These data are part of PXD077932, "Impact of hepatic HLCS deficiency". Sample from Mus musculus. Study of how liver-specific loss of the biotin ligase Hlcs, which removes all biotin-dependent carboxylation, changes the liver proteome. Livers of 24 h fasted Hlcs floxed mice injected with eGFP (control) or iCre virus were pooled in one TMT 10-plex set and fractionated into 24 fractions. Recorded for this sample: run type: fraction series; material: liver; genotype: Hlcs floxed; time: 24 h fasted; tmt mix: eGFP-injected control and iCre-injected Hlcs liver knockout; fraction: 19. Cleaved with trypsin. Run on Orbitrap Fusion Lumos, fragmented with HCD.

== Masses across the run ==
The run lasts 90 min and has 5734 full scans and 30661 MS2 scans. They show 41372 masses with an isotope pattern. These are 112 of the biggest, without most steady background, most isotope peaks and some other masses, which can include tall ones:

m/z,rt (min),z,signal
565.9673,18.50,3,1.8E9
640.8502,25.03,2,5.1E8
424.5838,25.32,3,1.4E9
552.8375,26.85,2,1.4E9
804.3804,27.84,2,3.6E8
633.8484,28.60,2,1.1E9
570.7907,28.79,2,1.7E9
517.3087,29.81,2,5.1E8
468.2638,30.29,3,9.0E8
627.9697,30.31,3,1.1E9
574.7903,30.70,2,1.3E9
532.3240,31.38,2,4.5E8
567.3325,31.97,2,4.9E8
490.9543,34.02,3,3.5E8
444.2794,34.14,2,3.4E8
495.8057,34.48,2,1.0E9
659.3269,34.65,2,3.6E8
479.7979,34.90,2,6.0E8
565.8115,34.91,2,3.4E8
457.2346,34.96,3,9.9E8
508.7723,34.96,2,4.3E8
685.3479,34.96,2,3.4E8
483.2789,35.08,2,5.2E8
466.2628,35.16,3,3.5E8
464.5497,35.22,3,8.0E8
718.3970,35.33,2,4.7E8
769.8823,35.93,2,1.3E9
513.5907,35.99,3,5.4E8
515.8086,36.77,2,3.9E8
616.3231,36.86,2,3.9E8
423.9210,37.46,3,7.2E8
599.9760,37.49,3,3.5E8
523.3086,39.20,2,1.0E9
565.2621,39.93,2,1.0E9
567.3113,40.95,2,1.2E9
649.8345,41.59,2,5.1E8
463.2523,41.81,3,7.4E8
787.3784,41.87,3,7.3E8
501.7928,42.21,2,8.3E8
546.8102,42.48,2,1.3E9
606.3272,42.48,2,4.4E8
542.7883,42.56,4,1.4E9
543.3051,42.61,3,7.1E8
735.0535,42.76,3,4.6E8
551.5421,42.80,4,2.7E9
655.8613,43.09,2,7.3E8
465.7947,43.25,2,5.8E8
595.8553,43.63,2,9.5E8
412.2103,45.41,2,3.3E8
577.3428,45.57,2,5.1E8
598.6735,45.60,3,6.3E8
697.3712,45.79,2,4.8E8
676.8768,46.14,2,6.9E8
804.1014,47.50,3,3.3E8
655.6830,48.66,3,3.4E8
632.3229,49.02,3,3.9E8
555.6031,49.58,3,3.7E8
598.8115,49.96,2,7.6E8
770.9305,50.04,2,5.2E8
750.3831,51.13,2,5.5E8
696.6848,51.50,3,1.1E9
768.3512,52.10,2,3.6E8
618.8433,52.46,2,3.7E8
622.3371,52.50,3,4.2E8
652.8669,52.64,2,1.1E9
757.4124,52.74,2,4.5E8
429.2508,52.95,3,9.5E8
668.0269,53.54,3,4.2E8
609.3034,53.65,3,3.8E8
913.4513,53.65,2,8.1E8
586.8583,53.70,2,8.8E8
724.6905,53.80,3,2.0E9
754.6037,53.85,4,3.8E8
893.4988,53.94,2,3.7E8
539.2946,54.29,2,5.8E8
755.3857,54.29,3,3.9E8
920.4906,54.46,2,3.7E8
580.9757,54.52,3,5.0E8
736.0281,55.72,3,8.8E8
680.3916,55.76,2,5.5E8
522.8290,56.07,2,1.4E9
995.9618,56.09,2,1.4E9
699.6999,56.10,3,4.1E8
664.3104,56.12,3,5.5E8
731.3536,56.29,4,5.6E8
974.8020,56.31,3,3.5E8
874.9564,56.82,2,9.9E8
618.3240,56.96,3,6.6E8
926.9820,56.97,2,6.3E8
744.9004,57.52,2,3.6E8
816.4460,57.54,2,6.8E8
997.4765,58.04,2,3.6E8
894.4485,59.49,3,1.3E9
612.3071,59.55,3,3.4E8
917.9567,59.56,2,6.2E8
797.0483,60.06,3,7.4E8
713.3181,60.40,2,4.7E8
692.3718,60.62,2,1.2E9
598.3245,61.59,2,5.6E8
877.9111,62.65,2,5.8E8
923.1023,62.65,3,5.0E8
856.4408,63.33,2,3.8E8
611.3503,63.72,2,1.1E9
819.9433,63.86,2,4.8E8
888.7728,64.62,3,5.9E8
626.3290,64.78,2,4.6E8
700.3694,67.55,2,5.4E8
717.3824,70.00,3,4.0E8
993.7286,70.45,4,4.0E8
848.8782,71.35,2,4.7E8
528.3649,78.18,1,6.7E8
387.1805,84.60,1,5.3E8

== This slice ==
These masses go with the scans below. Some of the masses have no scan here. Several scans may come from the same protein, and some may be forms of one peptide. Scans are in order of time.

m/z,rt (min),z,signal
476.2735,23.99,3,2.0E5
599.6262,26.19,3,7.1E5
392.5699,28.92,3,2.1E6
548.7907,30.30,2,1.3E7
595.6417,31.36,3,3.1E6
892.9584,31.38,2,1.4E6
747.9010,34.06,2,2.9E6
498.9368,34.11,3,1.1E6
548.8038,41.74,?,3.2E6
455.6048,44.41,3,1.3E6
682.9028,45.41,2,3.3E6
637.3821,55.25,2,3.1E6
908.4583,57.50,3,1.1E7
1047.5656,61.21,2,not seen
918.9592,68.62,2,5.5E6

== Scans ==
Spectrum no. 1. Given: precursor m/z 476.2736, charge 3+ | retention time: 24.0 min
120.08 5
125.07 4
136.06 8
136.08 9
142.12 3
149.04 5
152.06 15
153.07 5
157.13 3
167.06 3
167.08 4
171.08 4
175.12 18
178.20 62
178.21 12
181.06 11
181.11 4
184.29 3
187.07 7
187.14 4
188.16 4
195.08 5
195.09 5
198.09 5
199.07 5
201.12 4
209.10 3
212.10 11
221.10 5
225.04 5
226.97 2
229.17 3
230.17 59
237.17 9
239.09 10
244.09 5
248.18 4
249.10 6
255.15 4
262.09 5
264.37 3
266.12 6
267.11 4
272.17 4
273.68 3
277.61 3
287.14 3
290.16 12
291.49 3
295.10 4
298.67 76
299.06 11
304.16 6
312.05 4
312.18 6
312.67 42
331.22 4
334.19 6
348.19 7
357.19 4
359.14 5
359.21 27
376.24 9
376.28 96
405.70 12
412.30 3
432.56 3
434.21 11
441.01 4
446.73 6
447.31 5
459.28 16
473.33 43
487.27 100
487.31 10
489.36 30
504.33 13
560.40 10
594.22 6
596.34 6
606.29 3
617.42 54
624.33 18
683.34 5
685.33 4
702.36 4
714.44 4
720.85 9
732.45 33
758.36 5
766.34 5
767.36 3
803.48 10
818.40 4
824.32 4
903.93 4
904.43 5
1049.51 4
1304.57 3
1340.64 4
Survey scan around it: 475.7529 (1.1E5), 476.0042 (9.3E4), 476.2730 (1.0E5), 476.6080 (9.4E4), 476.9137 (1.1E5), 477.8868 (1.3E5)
Assignments:
y1	376.28
y2	489.36
y3	560.40
y4	617.42
y5	732.45
y6	803.48
b1	359.21
b2	487.27
b3	624.33
b3 2+	312.67
b4 2+	348.19
b5 2+	405.70
b6 2+	434.21
b3-NH3 2+	304.16
a1	331.22
a2	459.28
a3	596.34
internal HA-CO	181.11
internal AN[+0.9840]	187.07
internal HA	209.10
internal AN[+0.9840]G	244.09
internal QH	266.12
cleaved tag	230.17
Suggested sequence: [+229.1629]-EQHAN[+0.9840]GALK[+229.1629] (0.99)
From: Rho guanine nucleotide exchange factor 12 (Arhgef12, Q8R4H2)

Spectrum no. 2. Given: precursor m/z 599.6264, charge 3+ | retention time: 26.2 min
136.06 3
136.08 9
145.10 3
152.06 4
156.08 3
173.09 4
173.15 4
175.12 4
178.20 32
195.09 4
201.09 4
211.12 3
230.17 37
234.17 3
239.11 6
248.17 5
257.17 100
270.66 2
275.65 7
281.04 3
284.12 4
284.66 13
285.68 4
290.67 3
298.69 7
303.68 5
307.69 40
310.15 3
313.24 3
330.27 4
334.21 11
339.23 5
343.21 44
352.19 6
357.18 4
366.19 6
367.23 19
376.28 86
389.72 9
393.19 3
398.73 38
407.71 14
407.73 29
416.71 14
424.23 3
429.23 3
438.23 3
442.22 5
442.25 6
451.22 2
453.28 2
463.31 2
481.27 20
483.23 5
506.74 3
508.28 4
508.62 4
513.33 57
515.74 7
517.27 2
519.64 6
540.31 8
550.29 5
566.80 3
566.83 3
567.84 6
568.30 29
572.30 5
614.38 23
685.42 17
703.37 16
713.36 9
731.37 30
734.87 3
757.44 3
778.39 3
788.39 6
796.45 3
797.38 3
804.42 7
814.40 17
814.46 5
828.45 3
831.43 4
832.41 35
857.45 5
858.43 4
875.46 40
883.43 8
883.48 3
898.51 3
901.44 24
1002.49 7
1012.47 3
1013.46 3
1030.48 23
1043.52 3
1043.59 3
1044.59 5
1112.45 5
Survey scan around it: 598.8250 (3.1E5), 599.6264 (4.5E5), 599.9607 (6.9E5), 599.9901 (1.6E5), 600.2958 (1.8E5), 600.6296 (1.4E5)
Assignments:
y1	376.28
y2	513.33
y2 2+	257.17
y3	614.38
y3 2+	307.69
y4	685.42
y4 2+	343.21
y5	814.46
y5 2+	407.73
y6 2+	483.23
b1	367.23
b2	481.27
b3	568.30
b3 2+	284.66
b4	731.37
b4 2+	366.19
b5	832.41
b5 2+	416.71
b7	1112.45
y3-H2O 2+	298.69
y4-H2O 2+	334.21
y5-H2O	796.45
y5-H2O 2+	398.73
b3-H2O	550.29
b3-H2O 2+	275.65
b4-H2O	713.36
b4-H2O 2+	357.18
b5-H2O	814.40
b5-H2O 2+	407.71
a1	339.23
a2	453.28
a3	540.31
a4	703.37
a5	804.42
internal AT-CO	145.10
internal AT	173.09
internal EA	201.09
internal TH-CO	211.12
internal TH	239.11
internal C[+47.9847]E	281.04
internal ATH	310.15
immonium Y	136.08
cleaved tag	230.17
Suggested sequence: [+229.1629]-HNSYTC[+47.9847]EATHK[+229.1629] (0.90)
From: Immunoglobulin kappa constant (Igkc, P01837)

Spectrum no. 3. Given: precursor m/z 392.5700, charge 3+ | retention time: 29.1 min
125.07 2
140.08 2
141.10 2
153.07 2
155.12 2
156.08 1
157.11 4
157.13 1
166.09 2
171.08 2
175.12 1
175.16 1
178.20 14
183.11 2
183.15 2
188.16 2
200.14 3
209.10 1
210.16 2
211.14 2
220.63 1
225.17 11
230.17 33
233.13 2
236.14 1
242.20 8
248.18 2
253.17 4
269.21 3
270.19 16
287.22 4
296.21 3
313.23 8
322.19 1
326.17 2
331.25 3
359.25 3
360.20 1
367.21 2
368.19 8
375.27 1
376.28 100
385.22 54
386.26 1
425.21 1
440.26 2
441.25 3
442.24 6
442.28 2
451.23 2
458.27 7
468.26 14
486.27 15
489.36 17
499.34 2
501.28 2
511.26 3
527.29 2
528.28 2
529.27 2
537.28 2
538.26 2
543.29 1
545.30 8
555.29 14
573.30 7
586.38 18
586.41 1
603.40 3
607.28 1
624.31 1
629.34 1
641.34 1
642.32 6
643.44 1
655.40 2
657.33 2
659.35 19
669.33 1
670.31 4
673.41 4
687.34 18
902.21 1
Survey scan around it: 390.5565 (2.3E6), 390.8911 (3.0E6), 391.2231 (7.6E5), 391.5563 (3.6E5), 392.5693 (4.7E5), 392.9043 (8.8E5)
Assignments:
y1	376.28
y2	489.36
y3	603.40
b2	270.19
b3	385.22
b4	486.27
b5	573.30
b6	687.34
y1-NH3	359.25
y3-NH3	586.38
y4-NH3	673.41
b2-NH3	253.17
b3-H2O	367.21
b3-NH3	368.19
b4-H2O	468.26
b5-H2O	555.29
b6-H2O	669.33
b6-NH3	670.31
a2	242.20
a4	458.27
a5	545.30
a6	659.35
cleaved tag	230.17
Suggested sequence: RLDTSNLK[+229.1629] (0.99)
From: Rho guanine nucleotide exchange factor 12 (Arhgef12, Q8R4H2)

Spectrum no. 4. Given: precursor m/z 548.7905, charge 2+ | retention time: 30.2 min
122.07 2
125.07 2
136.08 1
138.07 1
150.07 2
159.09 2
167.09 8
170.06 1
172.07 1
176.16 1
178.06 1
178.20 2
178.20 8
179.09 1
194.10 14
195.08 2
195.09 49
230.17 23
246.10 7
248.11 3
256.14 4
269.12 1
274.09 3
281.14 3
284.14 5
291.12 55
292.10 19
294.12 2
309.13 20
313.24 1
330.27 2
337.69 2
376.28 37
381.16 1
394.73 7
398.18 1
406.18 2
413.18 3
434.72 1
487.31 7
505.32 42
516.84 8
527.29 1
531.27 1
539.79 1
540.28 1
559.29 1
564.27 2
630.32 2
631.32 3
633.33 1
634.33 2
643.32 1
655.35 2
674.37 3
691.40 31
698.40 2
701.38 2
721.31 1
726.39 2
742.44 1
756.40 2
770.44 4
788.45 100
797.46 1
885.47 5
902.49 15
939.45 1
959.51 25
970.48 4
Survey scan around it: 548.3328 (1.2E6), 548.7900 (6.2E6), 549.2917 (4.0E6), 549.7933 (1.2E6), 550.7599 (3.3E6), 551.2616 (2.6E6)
Assignments:
y1	376.28
y2	505.32
y3	691.40
y4	788.45
y4 2+	394.73
y5	902.49
y6	959.51
b2	195.09
b3	309.13
b4	406.18
b6	721.31
y2-H2O	487.31
y3-NH3	674.37
y4-H2O	770.44
y5-NH3	885.47
b3-H2O	291.12
b3-NH3	292.10
a2	167.09
a3	281.14
precursor-H2O 2+	539.79
precursor-NH3 2+	540.28
internal GN	172.07
internal PW-CO	256.14
internal GNP	269.12
internal PW	284.14
internal NPW	398.18
internal PWE	413.18
immonium W	159.09
cleaved tag	230.17
Suggested sequence: HGNPWEK[+229.1629] (0.99)
From: Glycogen phosphorylase, liver form (Pygl, Q9ET01)

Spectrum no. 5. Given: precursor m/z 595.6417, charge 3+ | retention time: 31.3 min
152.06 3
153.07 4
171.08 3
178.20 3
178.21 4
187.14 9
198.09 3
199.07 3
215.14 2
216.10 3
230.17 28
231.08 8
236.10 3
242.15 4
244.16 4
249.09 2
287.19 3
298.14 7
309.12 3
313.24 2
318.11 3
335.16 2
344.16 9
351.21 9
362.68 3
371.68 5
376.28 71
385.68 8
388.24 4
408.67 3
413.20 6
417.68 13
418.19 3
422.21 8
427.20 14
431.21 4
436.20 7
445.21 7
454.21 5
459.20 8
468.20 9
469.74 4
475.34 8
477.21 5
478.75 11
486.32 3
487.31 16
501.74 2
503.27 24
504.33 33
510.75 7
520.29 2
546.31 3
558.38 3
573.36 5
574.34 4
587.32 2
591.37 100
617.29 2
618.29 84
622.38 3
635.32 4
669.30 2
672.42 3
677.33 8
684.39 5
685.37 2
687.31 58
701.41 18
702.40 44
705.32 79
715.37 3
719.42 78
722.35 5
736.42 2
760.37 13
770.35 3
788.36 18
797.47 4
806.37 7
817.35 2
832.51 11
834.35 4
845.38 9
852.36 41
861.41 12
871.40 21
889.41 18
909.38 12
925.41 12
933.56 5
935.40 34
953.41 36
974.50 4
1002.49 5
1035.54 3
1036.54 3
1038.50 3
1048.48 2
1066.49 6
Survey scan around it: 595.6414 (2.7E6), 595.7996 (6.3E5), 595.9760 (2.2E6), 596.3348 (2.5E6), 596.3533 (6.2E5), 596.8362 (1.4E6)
Assignments:
y1	376.28
y2	504.33
y3	591.37
y4	719.42
y5	832.51
y6	933.56
b1	287.19
b2	388.24
b3	503.27
b4	618.29
b5	705.32
b6	852.36
b7	953.41
b8	1066.49
y2-H2O	486.32
y2-NH3	487.31
y2-NH3 2+	244.16
y3-H2O	573.36
y3-NH3	574.34
y4-H2O	701.41
y4-NH3	702.40
y4-H2O 2+	351.21
b5-H2O	687.31
b6-CH4SO	788.36
b6-H2O	834.35
b7-CH4SO	889.41
b7-H2O	935.40
b8-CH4SO	1002.49
b8-H2O	1048.48
a5	677.33
a7	925.41
a8	1038.50
internal TL-CO	187.14
internal QS-H2O	198.09
internal TL	215.14
internal QS	216.10
internal M[+15.9949]T-H2O	231.08
internal LQ	242.15
internal M[+15.9949]T	249.09
cleaved tag	230.17
Suggested sequence: [+229.1629]-GTDDSM[+15.9949]TLQSQK[+229.1629] (0.99)
From: Histone deacetylase complex subunit SAP18 (Sap18, O55128)

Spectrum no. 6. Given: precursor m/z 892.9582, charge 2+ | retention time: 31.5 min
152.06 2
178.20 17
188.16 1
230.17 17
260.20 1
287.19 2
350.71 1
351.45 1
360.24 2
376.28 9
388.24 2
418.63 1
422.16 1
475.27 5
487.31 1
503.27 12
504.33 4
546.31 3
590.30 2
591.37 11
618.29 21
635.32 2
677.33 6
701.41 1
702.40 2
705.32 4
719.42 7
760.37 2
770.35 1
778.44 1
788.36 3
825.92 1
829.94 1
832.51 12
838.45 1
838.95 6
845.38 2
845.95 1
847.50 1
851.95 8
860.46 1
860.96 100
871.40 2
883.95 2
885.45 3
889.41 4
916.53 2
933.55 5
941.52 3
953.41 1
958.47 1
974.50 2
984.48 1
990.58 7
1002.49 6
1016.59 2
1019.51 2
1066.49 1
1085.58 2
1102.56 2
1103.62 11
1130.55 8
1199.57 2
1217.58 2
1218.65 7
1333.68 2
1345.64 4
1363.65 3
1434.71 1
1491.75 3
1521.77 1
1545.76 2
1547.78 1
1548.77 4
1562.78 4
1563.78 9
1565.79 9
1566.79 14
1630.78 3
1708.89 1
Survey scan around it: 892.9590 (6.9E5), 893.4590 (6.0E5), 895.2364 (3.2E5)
Same neutral mass as scan 5, in a different charge state and at about the same time. Shared peaks include scan 5's b7, b8, y1, y2, y3, y4, y5 and y6.
Assignments:
y1	376.28
y2	504.33
y3	591.37
y4	719.42
y5	832.51
y6	933.55
b1	287.19
b2	388.24
b3	503.27
b4	618.29
b5	705.32
b7	953.41
b8	1066.49
y2-NH3	487.31
y4-H2O	701.41
y4-NH3	702.40
y6-NH3	916.53
y7-CH4SO	1016.59
y8-CH4SO	1103.62
y9-CH4SO	1218.65
y10-CH4SO	1333.68
b6-CH4SO	788.36
b7-CH4SO	889.41
b8-CH4SO	1002.49
b9-CH4SO	1130.55
b10-CH4SO	1217.58
b11-CH4SO	1345.64
a2	360.24
a3	475.27
a4	590.30
a5	677.33
precursor-CH4SO 2+	860.96
precursor-H2O 2+	883.95
cleaved tag	230.17
Suggested sequence: [+229.1629]-GTDDSM[+15.9949]TLQSQK[+229.1629] (0.99)
From: Histone deacetylase complex subunit SAP18 (Sap18, O55128)

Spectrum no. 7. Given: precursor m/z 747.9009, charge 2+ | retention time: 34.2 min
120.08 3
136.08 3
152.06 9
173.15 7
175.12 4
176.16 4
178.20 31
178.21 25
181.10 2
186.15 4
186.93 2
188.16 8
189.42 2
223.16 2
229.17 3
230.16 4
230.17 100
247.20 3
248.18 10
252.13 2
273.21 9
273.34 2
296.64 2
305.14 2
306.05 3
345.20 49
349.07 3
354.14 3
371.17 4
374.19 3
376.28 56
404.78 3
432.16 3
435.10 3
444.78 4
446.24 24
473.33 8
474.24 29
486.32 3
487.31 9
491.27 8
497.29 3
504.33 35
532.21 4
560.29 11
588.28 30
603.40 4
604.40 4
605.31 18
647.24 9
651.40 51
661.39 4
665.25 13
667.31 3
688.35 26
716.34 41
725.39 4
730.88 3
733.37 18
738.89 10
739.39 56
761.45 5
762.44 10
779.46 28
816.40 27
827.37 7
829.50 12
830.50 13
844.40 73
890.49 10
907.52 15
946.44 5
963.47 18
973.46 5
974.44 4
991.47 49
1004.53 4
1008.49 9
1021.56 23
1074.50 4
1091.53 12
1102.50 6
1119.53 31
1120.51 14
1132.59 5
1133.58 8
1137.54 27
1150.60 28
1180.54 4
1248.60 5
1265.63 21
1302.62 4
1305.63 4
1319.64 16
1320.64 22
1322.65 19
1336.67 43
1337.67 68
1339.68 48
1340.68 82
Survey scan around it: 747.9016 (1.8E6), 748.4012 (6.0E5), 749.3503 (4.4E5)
Assignments:
y1	376.28
y2	504.33
y3	651.40
y4	779.46
y5	907.52
y6	1021.56
y7	1150.60
b1	345.20
b2	474.24
b3	588.28
b4	716.34
b5	844.40
b6	991.47
b7	1119.53
y2-H2O	486.32
y2-NH3	487.31
y4-H2O	761.45
y4-NH3	762.44
y5-NH3	890.49
y6-NH3	1004.53
y7-H2O	1132.59
y7-NH3	1133.58
b5-NH3	827.37
b6-H2O	973.46
b6-NH3	974.44
b7-NH3	1102.50
a2	446.24
a3	560.29
a4	688.35
a5	816.40
a6	963.47
a7	1091.53
precursor-H2O 2+	738.89
precursor-NH3 2+	739.39
internal NQQ	371.17
immonium F	120.08
cleaved tag	230.17
Suggested sequence: [+229.1629]-DENQQFQK[+229.1629] (0.99)
From: Guanylate-binding protein 7 (Gbp7, Q91Z40)

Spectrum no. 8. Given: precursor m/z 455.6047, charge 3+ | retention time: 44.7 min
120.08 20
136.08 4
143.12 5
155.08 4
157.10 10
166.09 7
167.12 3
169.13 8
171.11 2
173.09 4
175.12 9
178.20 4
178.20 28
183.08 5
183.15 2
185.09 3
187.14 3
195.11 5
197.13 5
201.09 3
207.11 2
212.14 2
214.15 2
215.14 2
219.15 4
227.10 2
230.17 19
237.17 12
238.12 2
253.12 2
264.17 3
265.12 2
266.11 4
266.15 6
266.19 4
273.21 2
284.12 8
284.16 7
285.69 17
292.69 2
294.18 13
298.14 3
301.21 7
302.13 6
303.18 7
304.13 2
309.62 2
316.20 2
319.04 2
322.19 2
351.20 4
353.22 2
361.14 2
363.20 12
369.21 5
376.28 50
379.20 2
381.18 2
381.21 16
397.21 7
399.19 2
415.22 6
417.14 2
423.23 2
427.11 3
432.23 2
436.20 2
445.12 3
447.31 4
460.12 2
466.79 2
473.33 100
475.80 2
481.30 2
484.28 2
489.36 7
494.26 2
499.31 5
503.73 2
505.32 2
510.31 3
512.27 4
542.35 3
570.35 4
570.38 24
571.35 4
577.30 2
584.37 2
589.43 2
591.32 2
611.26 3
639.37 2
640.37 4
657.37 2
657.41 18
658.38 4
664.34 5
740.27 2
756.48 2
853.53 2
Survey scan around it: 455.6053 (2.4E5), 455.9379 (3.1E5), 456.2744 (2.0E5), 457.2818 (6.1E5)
Assignments:
y1	376.28
y2	473.33
y2 2+	237.17
y3	570.38
y3 2+	285.69
y4	657.41
y5	756.48
y6	853.53
y7 2+	475.80
b2	201.09
b3	302.13
b4	415.22
b5	512.27
y7-H2O 2+	466.79
b2-H2O	183.08
b3-H2O	284.12
b4-H2O	397.21
b5-H2O	494.26
b6-H2O	591.32
a2	173.09
a5	484.28
internal SP-CO	157.10
internal PP-CO	167.12
internal PV-CO	169.13
internal SP	185.09
internal TL-CO	187.14
internal PP	195.11
internal PV	197.13
internal TL	215.14
internal PVS-H2O	266.15
internal PVS	284.16
internal PPV	294.18
internal PPVS	381.21
cleaved tag	230.17
Suggested sequence: EATLPPVSPPK[+229.1629] (0.99)
From: Eukaryotic translation initiation factor 4 gamma 1 (Eif4g1, Q6NZJ6)

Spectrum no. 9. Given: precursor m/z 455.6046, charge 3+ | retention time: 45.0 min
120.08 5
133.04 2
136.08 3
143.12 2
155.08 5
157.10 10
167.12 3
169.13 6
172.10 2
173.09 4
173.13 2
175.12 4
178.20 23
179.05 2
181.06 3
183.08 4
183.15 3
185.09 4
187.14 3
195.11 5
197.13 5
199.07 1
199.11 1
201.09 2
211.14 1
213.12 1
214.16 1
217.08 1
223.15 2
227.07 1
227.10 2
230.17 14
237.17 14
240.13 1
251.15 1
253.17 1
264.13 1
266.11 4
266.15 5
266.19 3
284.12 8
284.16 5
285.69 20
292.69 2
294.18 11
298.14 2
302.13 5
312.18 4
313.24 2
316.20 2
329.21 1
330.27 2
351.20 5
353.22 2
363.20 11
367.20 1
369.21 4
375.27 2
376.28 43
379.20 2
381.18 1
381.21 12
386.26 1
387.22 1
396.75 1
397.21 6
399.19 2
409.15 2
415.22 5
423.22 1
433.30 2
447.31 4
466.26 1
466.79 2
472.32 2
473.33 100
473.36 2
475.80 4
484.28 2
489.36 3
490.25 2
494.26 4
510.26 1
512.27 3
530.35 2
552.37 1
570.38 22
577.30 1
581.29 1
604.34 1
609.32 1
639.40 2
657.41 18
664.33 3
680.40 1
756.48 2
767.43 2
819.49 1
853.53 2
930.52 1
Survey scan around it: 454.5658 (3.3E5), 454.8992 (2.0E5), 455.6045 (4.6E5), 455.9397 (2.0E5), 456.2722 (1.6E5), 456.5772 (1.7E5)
The same precursor as scan 8 and at about the same time. Recurring here: that scan's y2, y2 2+, y3, y3 2+, y4, y5, y6 and y7 2+.
Assignments:
y1	376.28
y2	473.33
y2 2+	237.17
y3	570.38
y3 2+	285.69
y4	657.41
y4 2+	329.21
y5	756.48
y6	853.53
y7 2+	475.80
b2	201.09
b3	302.13
b4	415.22
b5	512.27
b6	609.32
y3-H2O	552.37
y4-H2O	639.40
y7-H2O 2+	466.79
b2-H2O	183.08
b3-H2O	284.12
b4-H2O	397.21
b5-H2O	494.26
a2	173.09
a4	387.22
a5	484.28
internal SP-CO	157.10
internal PP-CO	167.12
internal PV-CO	169.13
internal LP-CO	183.15
internal SP	185.09
internal PP	195.11
internal PV	197.13
internal LP	211.14
internal PVS-H2O	266.15
internal PVS	284.16
internal PPV	294.18
internal PPVS	381.21
cleaved tag	230.17
Suggested sequence: EATLPPVSPPK[+229.1629] (0.99)
From: Eukaryotic translation initiation factor 4 gamma 1 (Eif4g1, Q6NZJ6)

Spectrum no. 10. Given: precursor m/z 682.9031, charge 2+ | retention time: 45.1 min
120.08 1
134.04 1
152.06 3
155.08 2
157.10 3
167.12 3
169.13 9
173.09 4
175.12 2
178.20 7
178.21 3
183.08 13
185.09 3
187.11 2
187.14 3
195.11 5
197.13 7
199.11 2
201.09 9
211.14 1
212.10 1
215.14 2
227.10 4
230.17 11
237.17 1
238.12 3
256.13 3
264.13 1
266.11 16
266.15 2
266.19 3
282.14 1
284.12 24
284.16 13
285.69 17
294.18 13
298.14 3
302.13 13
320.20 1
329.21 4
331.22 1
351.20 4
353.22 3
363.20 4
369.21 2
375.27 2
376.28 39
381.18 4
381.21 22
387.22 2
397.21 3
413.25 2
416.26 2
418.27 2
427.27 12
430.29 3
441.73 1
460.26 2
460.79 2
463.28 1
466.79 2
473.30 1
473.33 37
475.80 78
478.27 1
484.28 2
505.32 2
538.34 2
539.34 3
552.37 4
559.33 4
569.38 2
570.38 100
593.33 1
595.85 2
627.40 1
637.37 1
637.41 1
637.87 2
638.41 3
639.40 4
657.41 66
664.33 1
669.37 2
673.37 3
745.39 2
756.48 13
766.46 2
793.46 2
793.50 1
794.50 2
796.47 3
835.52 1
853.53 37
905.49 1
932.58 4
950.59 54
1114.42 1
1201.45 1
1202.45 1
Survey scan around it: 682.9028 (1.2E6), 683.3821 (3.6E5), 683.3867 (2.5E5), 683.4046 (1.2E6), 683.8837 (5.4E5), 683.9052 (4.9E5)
Same neutral mass as scan 9, at another charge and at about the same time. Shared peaks include scan 9's b3, y1, y2, y3, y4, y5, y6 and y7 2+.
Assignments:
y1	376.28
y2	473.33
y3	570.38
y4	657.41
y5	756.48
y6	853.53
y6 2+	427.27
y7	950.59
y7 2+	475.80
b2	201.09
b3	302.13
y3-H2O	552.37
y4-H2O	639.40
y6-H2O	835.52
y6-H2O 2+	418.27
y7-H2O	932.58
y7-H2O 2+	466.79
b2-H2O	183.08
b3-H2O	284.12
b4-H2O	397.21
a2	173.09
internal SP-CO	157.10
internal PP-CO	167.12
internal PV-CO	169.13
internal SP	185.09
internal VS	187.11
internal TL-CO	187.14
internal PP	195.11
internal PV	197.13
internal LP	211.14
internal TL	215.14
internal SPP-H2O	264.13
internal PVS-H2O	266.15
internal SPP	282.14
internal PVS	284.16
internal PPV	294.18
internal PPVS	381.21
internal PPVSP	478.27
cleaved tag	230.17
Suggested sequence: EATLPPVSPPK[+229.1629] (0.99)
From: Eukaryotic translation initiation factor 4 gamma 1 (Eif4g1, Q6NZJ6)

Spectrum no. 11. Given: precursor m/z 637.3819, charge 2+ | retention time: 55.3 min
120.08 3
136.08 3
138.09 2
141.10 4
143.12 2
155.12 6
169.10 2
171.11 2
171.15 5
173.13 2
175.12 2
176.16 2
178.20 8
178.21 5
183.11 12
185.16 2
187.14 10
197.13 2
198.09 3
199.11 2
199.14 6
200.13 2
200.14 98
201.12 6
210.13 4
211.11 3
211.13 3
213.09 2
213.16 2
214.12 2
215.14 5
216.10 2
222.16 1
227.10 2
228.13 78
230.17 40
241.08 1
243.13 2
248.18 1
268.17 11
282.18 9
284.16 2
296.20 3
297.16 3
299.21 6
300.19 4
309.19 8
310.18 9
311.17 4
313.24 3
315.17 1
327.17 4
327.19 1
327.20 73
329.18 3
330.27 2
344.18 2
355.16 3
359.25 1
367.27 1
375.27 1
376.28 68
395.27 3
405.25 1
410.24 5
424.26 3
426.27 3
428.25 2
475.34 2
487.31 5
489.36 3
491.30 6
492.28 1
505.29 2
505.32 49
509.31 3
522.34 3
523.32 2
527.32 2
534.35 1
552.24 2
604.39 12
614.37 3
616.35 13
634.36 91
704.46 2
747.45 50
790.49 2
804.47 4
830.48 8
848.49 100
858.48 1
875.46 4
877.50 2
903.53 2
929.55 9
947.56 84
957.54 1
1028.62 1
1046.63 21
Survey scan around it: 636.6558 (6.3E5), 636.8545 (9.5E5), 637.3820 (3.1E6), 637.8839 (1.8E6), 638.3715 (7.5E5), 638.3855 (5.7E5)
Assignments:
y1	376.28
y2	505.32
y3	634.36
y4	747.45
y5	848.49
y6	947.56
y7	1046.63
b2	228.13
b3	327.20
b4	426.27
b5	527.32
y1-NH3	359.25
y2-H2O	487.31
y3-H2O	616.35
y5-H2O	830.48
y6-H2O	929.55
y7-H2O	1028.62
b2-NH3	211.11
b3-H2O	309.19
b3-NH3	310.18
b5-H2O	509.31
a2	200.14
a3	299.21
internal VV-CO	171.15
internal VT-CO	173.13
internal VT-H2O	183.11
internal LV-CO	185.16
internal TI-CO	187.14
internal TI-H2O	197.13
internal VV	199.14
internal VT	201.12
internal LV	213.16
internal TI	215.14
internal IE	243.13
internal VVT-H2O	282.18
internal VVT	300.19
internal TIE	344.18
cleaved tag	230.17
Suggested sequence: NLVVTIEEK[+229.1629] (0.99)
From: Guanylate-binding protein 7 (Gbp7, Q91Z40)

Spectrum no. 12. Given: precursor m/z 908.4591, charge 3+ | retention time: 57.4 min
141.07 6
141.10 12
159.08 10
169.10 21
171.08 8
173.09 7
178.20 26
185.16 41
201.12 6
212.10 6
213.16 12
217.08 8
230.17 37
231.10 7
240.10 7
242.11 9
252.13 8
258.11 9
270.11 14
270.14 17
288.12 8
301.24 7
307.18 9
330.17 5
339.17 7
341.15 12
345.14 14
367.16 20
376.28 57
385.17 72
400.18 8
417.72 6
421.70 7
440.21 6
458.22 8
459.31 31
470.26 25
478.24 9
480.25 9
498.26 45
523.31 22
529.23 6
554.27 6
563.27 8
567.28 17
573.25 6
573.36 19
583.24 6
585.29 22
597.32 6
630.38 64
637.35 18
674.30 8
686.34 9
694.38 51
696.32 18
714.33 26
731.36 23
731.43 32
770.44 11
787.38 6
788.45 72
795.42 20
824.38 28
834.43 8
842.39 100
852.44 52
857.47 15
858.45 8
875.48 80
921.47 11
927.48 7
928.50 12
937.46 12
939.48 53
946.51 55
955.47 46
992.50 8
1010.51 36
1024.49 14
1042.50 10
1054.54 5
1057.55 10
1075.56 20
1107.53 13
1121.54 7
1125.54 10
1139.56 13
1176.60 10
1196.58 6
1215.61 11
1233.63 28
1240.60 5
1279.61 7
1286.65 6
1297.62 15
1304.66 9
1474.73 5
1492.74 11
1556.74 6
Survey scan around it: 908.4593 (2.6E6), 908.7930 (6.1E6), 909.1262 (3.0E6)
Assignments:
y1	376.28
y2	523.31
y3	637.35
y4	694.38
y5	795.42
y6	852.44
y7	939.48
y8	1010.51
y9	1139.56
y10	1240.60
y11	1297.62
y14	1556.74
y20 2+	1121.54
b2	213.16
b6	597.32
b10	1054.54
y2-CH4SO	459.31
y3-CH4SO	573.36
y4-CH4SO	630.38
y5-CH4SO	731.43
y6-CH4SO	788.45
y6-H2O	834.43
y6-H2O 2+	417.72
y7-CH4SO	875.48
y7-H2O	921.47
y8-CH4SO	946.51
y8-H2O	992.50
y9-CH4SO	1075.56
y10-CH4SO	1176.60
y11-CH4SO	1233.63
y11-H2O	1279.61
y12-CH4SO	1304.66
y14-CH4SO	1492.74
a2	185.16
internal PAT-H2O	252.13
internal ATD-H2O	270.11
internal PAT	270.14
internal ATD	288.12
internal TDL	330.17
internal SEQ	345.14
internal PATD	385.17
internal LSEQ	458.22
internal PATDL	498.26
internal PATDLS	585.29
cleaved tag	230.17
Suggested sequence: VIPATDLSEQISTAGTEASGTGNM[+15.9949]K[+229.1629] (0.99)
From: Glycogen phosphorylase, liver form (Pygl, Q9ET01)

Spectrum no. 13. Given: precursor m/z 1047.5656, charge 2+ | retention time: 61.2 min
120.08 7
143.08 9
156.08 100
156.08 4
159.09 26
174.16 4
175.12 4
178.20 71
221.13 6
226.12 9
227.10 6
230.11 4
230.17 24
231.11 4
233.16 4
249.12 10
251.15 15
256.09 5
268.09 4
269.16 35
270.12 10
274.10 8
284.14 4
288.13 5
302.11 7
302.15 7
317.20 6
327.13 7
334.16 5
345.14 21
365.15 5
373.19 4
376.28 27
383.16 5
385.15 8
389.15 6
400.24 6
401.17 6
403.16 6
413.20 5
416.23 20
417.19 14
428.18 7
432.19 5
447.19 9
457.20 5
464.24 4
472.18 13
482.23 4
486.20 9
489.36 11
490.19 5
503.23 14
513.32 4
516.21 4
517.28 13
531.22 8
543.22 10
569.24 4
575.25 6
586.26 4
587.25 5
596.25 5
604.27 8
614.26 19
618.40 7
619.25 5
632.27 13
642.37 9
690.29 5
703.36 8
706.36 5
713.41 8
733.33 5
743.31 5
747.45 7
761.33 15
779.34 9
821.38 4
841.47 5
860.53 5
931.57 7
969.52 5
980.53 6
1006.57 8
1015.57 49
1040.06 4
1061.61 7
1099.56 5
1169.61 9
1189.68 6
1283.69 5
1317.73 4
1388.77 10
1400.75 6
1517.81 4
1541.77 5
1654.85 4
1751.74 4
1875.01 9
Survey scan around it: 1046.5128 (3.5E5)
Assignments:
y1	376.28
y2	489.36
y3	618.40
y4	747.45
y5	860.53
y6	931.57
b1	317.20
b2	464.24
b4	706.36
b2-CH4SO	400.24
b3-CH4SO	513.32
b4-CH4SO	642.37
b5-CH4SO	713.41
b6-CH4SO	841.47
b7-CH4SO	969.52
b9-CH4SO	1169.61
cleaved tag	230.17
Suggested sequence: [+229.1629]-SM[+15.9949]LEAQQEALEELK[+229.1629] as its M+1 isotope (0.90)
From: Large ribosomal subunit protein mL40 (Mrpl40, Q9Z2Q5)

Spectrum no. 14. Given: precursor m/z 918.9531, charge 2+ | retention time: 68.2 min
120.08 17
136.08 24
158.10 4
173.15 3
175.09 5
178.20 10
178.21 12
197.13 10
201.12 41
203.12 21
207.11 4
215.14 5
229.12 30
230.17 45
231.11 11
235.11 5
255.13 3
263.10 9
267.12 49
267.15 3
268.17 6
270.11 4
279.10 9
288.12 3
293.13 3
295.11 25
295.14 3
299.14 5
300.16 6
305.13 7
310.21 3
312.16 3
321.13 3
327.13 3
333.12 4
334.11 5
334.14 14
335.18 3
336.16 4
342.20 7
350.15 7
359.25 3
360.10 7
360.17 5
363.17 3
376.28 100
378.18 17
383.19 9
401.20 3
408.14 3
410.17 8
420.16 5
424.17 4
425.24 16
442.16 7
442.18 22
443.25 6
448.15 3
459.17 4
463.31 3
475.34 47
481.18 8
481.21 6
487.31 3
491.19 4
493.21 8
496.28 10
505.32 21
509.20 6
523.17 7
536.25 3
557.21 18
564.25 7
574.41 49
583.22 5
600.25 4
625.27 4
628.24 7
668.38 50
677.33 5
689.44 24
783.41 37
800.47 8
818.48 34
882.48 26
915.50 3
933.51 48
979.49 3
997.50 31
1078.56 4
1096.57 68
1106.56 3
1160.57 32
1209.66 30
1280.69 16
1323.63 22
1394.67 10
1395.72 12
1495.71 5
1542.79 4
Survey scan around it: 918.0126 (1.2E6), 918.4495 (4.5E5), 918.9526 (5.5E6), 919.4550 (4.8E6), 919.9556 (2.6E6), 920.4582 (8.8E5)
Assignments:
y1	376.28
y2	475.34
y3	574.41
y4	689.44
y5	818.48
y6	933.51
y7	1096.57
y8	1209.66
y9	1280.69
y10	1395.72
y11	1542.79
b2	295.11
b3	442.18
b4	557.21
b5	628.24
y1-NH3	359.25
y5-H2O	800.47
y6-H2O	915.50
y7-H2O	1078.56
b2-CH4SO	231.11
b3-CH4SO	378.18
b3-H2O	424.17
b4-CH4SO	493.21
b5-CH4SO	564.25
b6-CH4SO	677.33
a2	267.12
a5	600.25
internal FD-CO	235.11
internal FD	263.10
internal FF-CO	267.15
internal YD	279.10
internal FF	295.14
internal DAL	300.16
internal FDA	334.14
internal DED	360.10
internal YDE	408.14
internal FFD	410.17
internal DEDV	459.17
internal FFDA	481.21
internal YDED	523.17
immonium F	120.08
immonium Y	136.08
cleaved tag	230.17
Suggested sequence: M[+15.9949]FFDALYDEDVVK[+229.1629] (0.99)
From: Eukaryotic translation initiation factor 4 gamma 1 (Eif4g1, Q6NZJ6)

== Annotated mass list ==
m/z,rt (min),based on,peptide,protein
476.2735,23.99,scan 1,[+229.1629]-EQHAN[+0.9840]GALK[+229.1629],Arhgef12
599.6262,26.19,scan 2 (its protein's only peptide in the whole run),[+229.1629]-HNSYTC[+47.9847]EATHK[+229.1629],Igkc (rests on one peptide)
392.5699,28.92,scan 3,RLDTSNLK[+229.1629],Arhgef12
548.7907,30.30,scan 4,HGNPWEK[+229.1629],Pygl
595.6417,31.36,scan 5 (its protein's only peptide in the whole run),[+229.1629]-GTDDSM[+15.9949]TLQSQK[+229.1629],Sap18 (rests on one peptide)
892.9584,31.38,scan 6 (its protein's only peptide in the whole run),[+229.1629]-GTDDSM[+15.9949]TLQSQK[+229.1629],Sap18 (rests on one peptide)
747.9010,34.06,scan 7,[+229.1629]-DENQQFQK[+229.1629],Gbp7
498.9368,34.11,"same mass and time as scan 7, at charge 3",[+229.1629]-DENQQFQK[+229.1629],Gbp7
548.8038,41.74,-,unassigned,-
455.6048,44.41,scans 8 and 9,EATLPPVSPPK[+229.1629],Eif4g1
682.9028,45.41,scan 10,EATLPPVSPPK[+229.1629],Eif4g1
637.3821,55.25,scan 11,NLVVTIEEK[+229.1629],Gbp7
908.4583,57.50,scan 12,VIPATDLSEQISTAGTEASGTGNM[+15.9949]K[+229.1629],Pygl
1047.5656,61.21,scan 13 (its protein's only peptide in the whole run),[+229.1629]-SM[+15.9949]LEAQQEALEELK[+229.1629] as its M+1 isotope,Mrpl40 (rests on one peptide)
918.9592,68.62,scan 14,M[+15.9949]FFDALYDEDVVK[+229.1629],Eif4g1

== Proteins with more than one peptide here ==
- Scans 1 and 3: 2 peptides of Rho guanine nucleotide exchange factor 12 (Arhgef12, Q8R4H2). These scans cover residues 993-1000 and 1218-1226 of its 1543 residues.
- Scans 4 and 12: 2 peptides of Glycogen phosphorylase, liver form (Pygl, Q9ET01). These scans cover residues 186-192 and 657-681 of its 850 residues.
- Scans 7 and 11: 2 peptides of Guanylate-binding protein 7 (Gbp7, Q91Z40). These scans cover residues 374-390 of its 638 residues.
- Scans 8, 9, 10 and 14: 2 peptides of Eukaryotic translation initiation factor 4 gamma 1 (Eif4g1, Q6NZJ6). These scans cover residues 1224-1234 and 1544-1556 of its 1600 residues.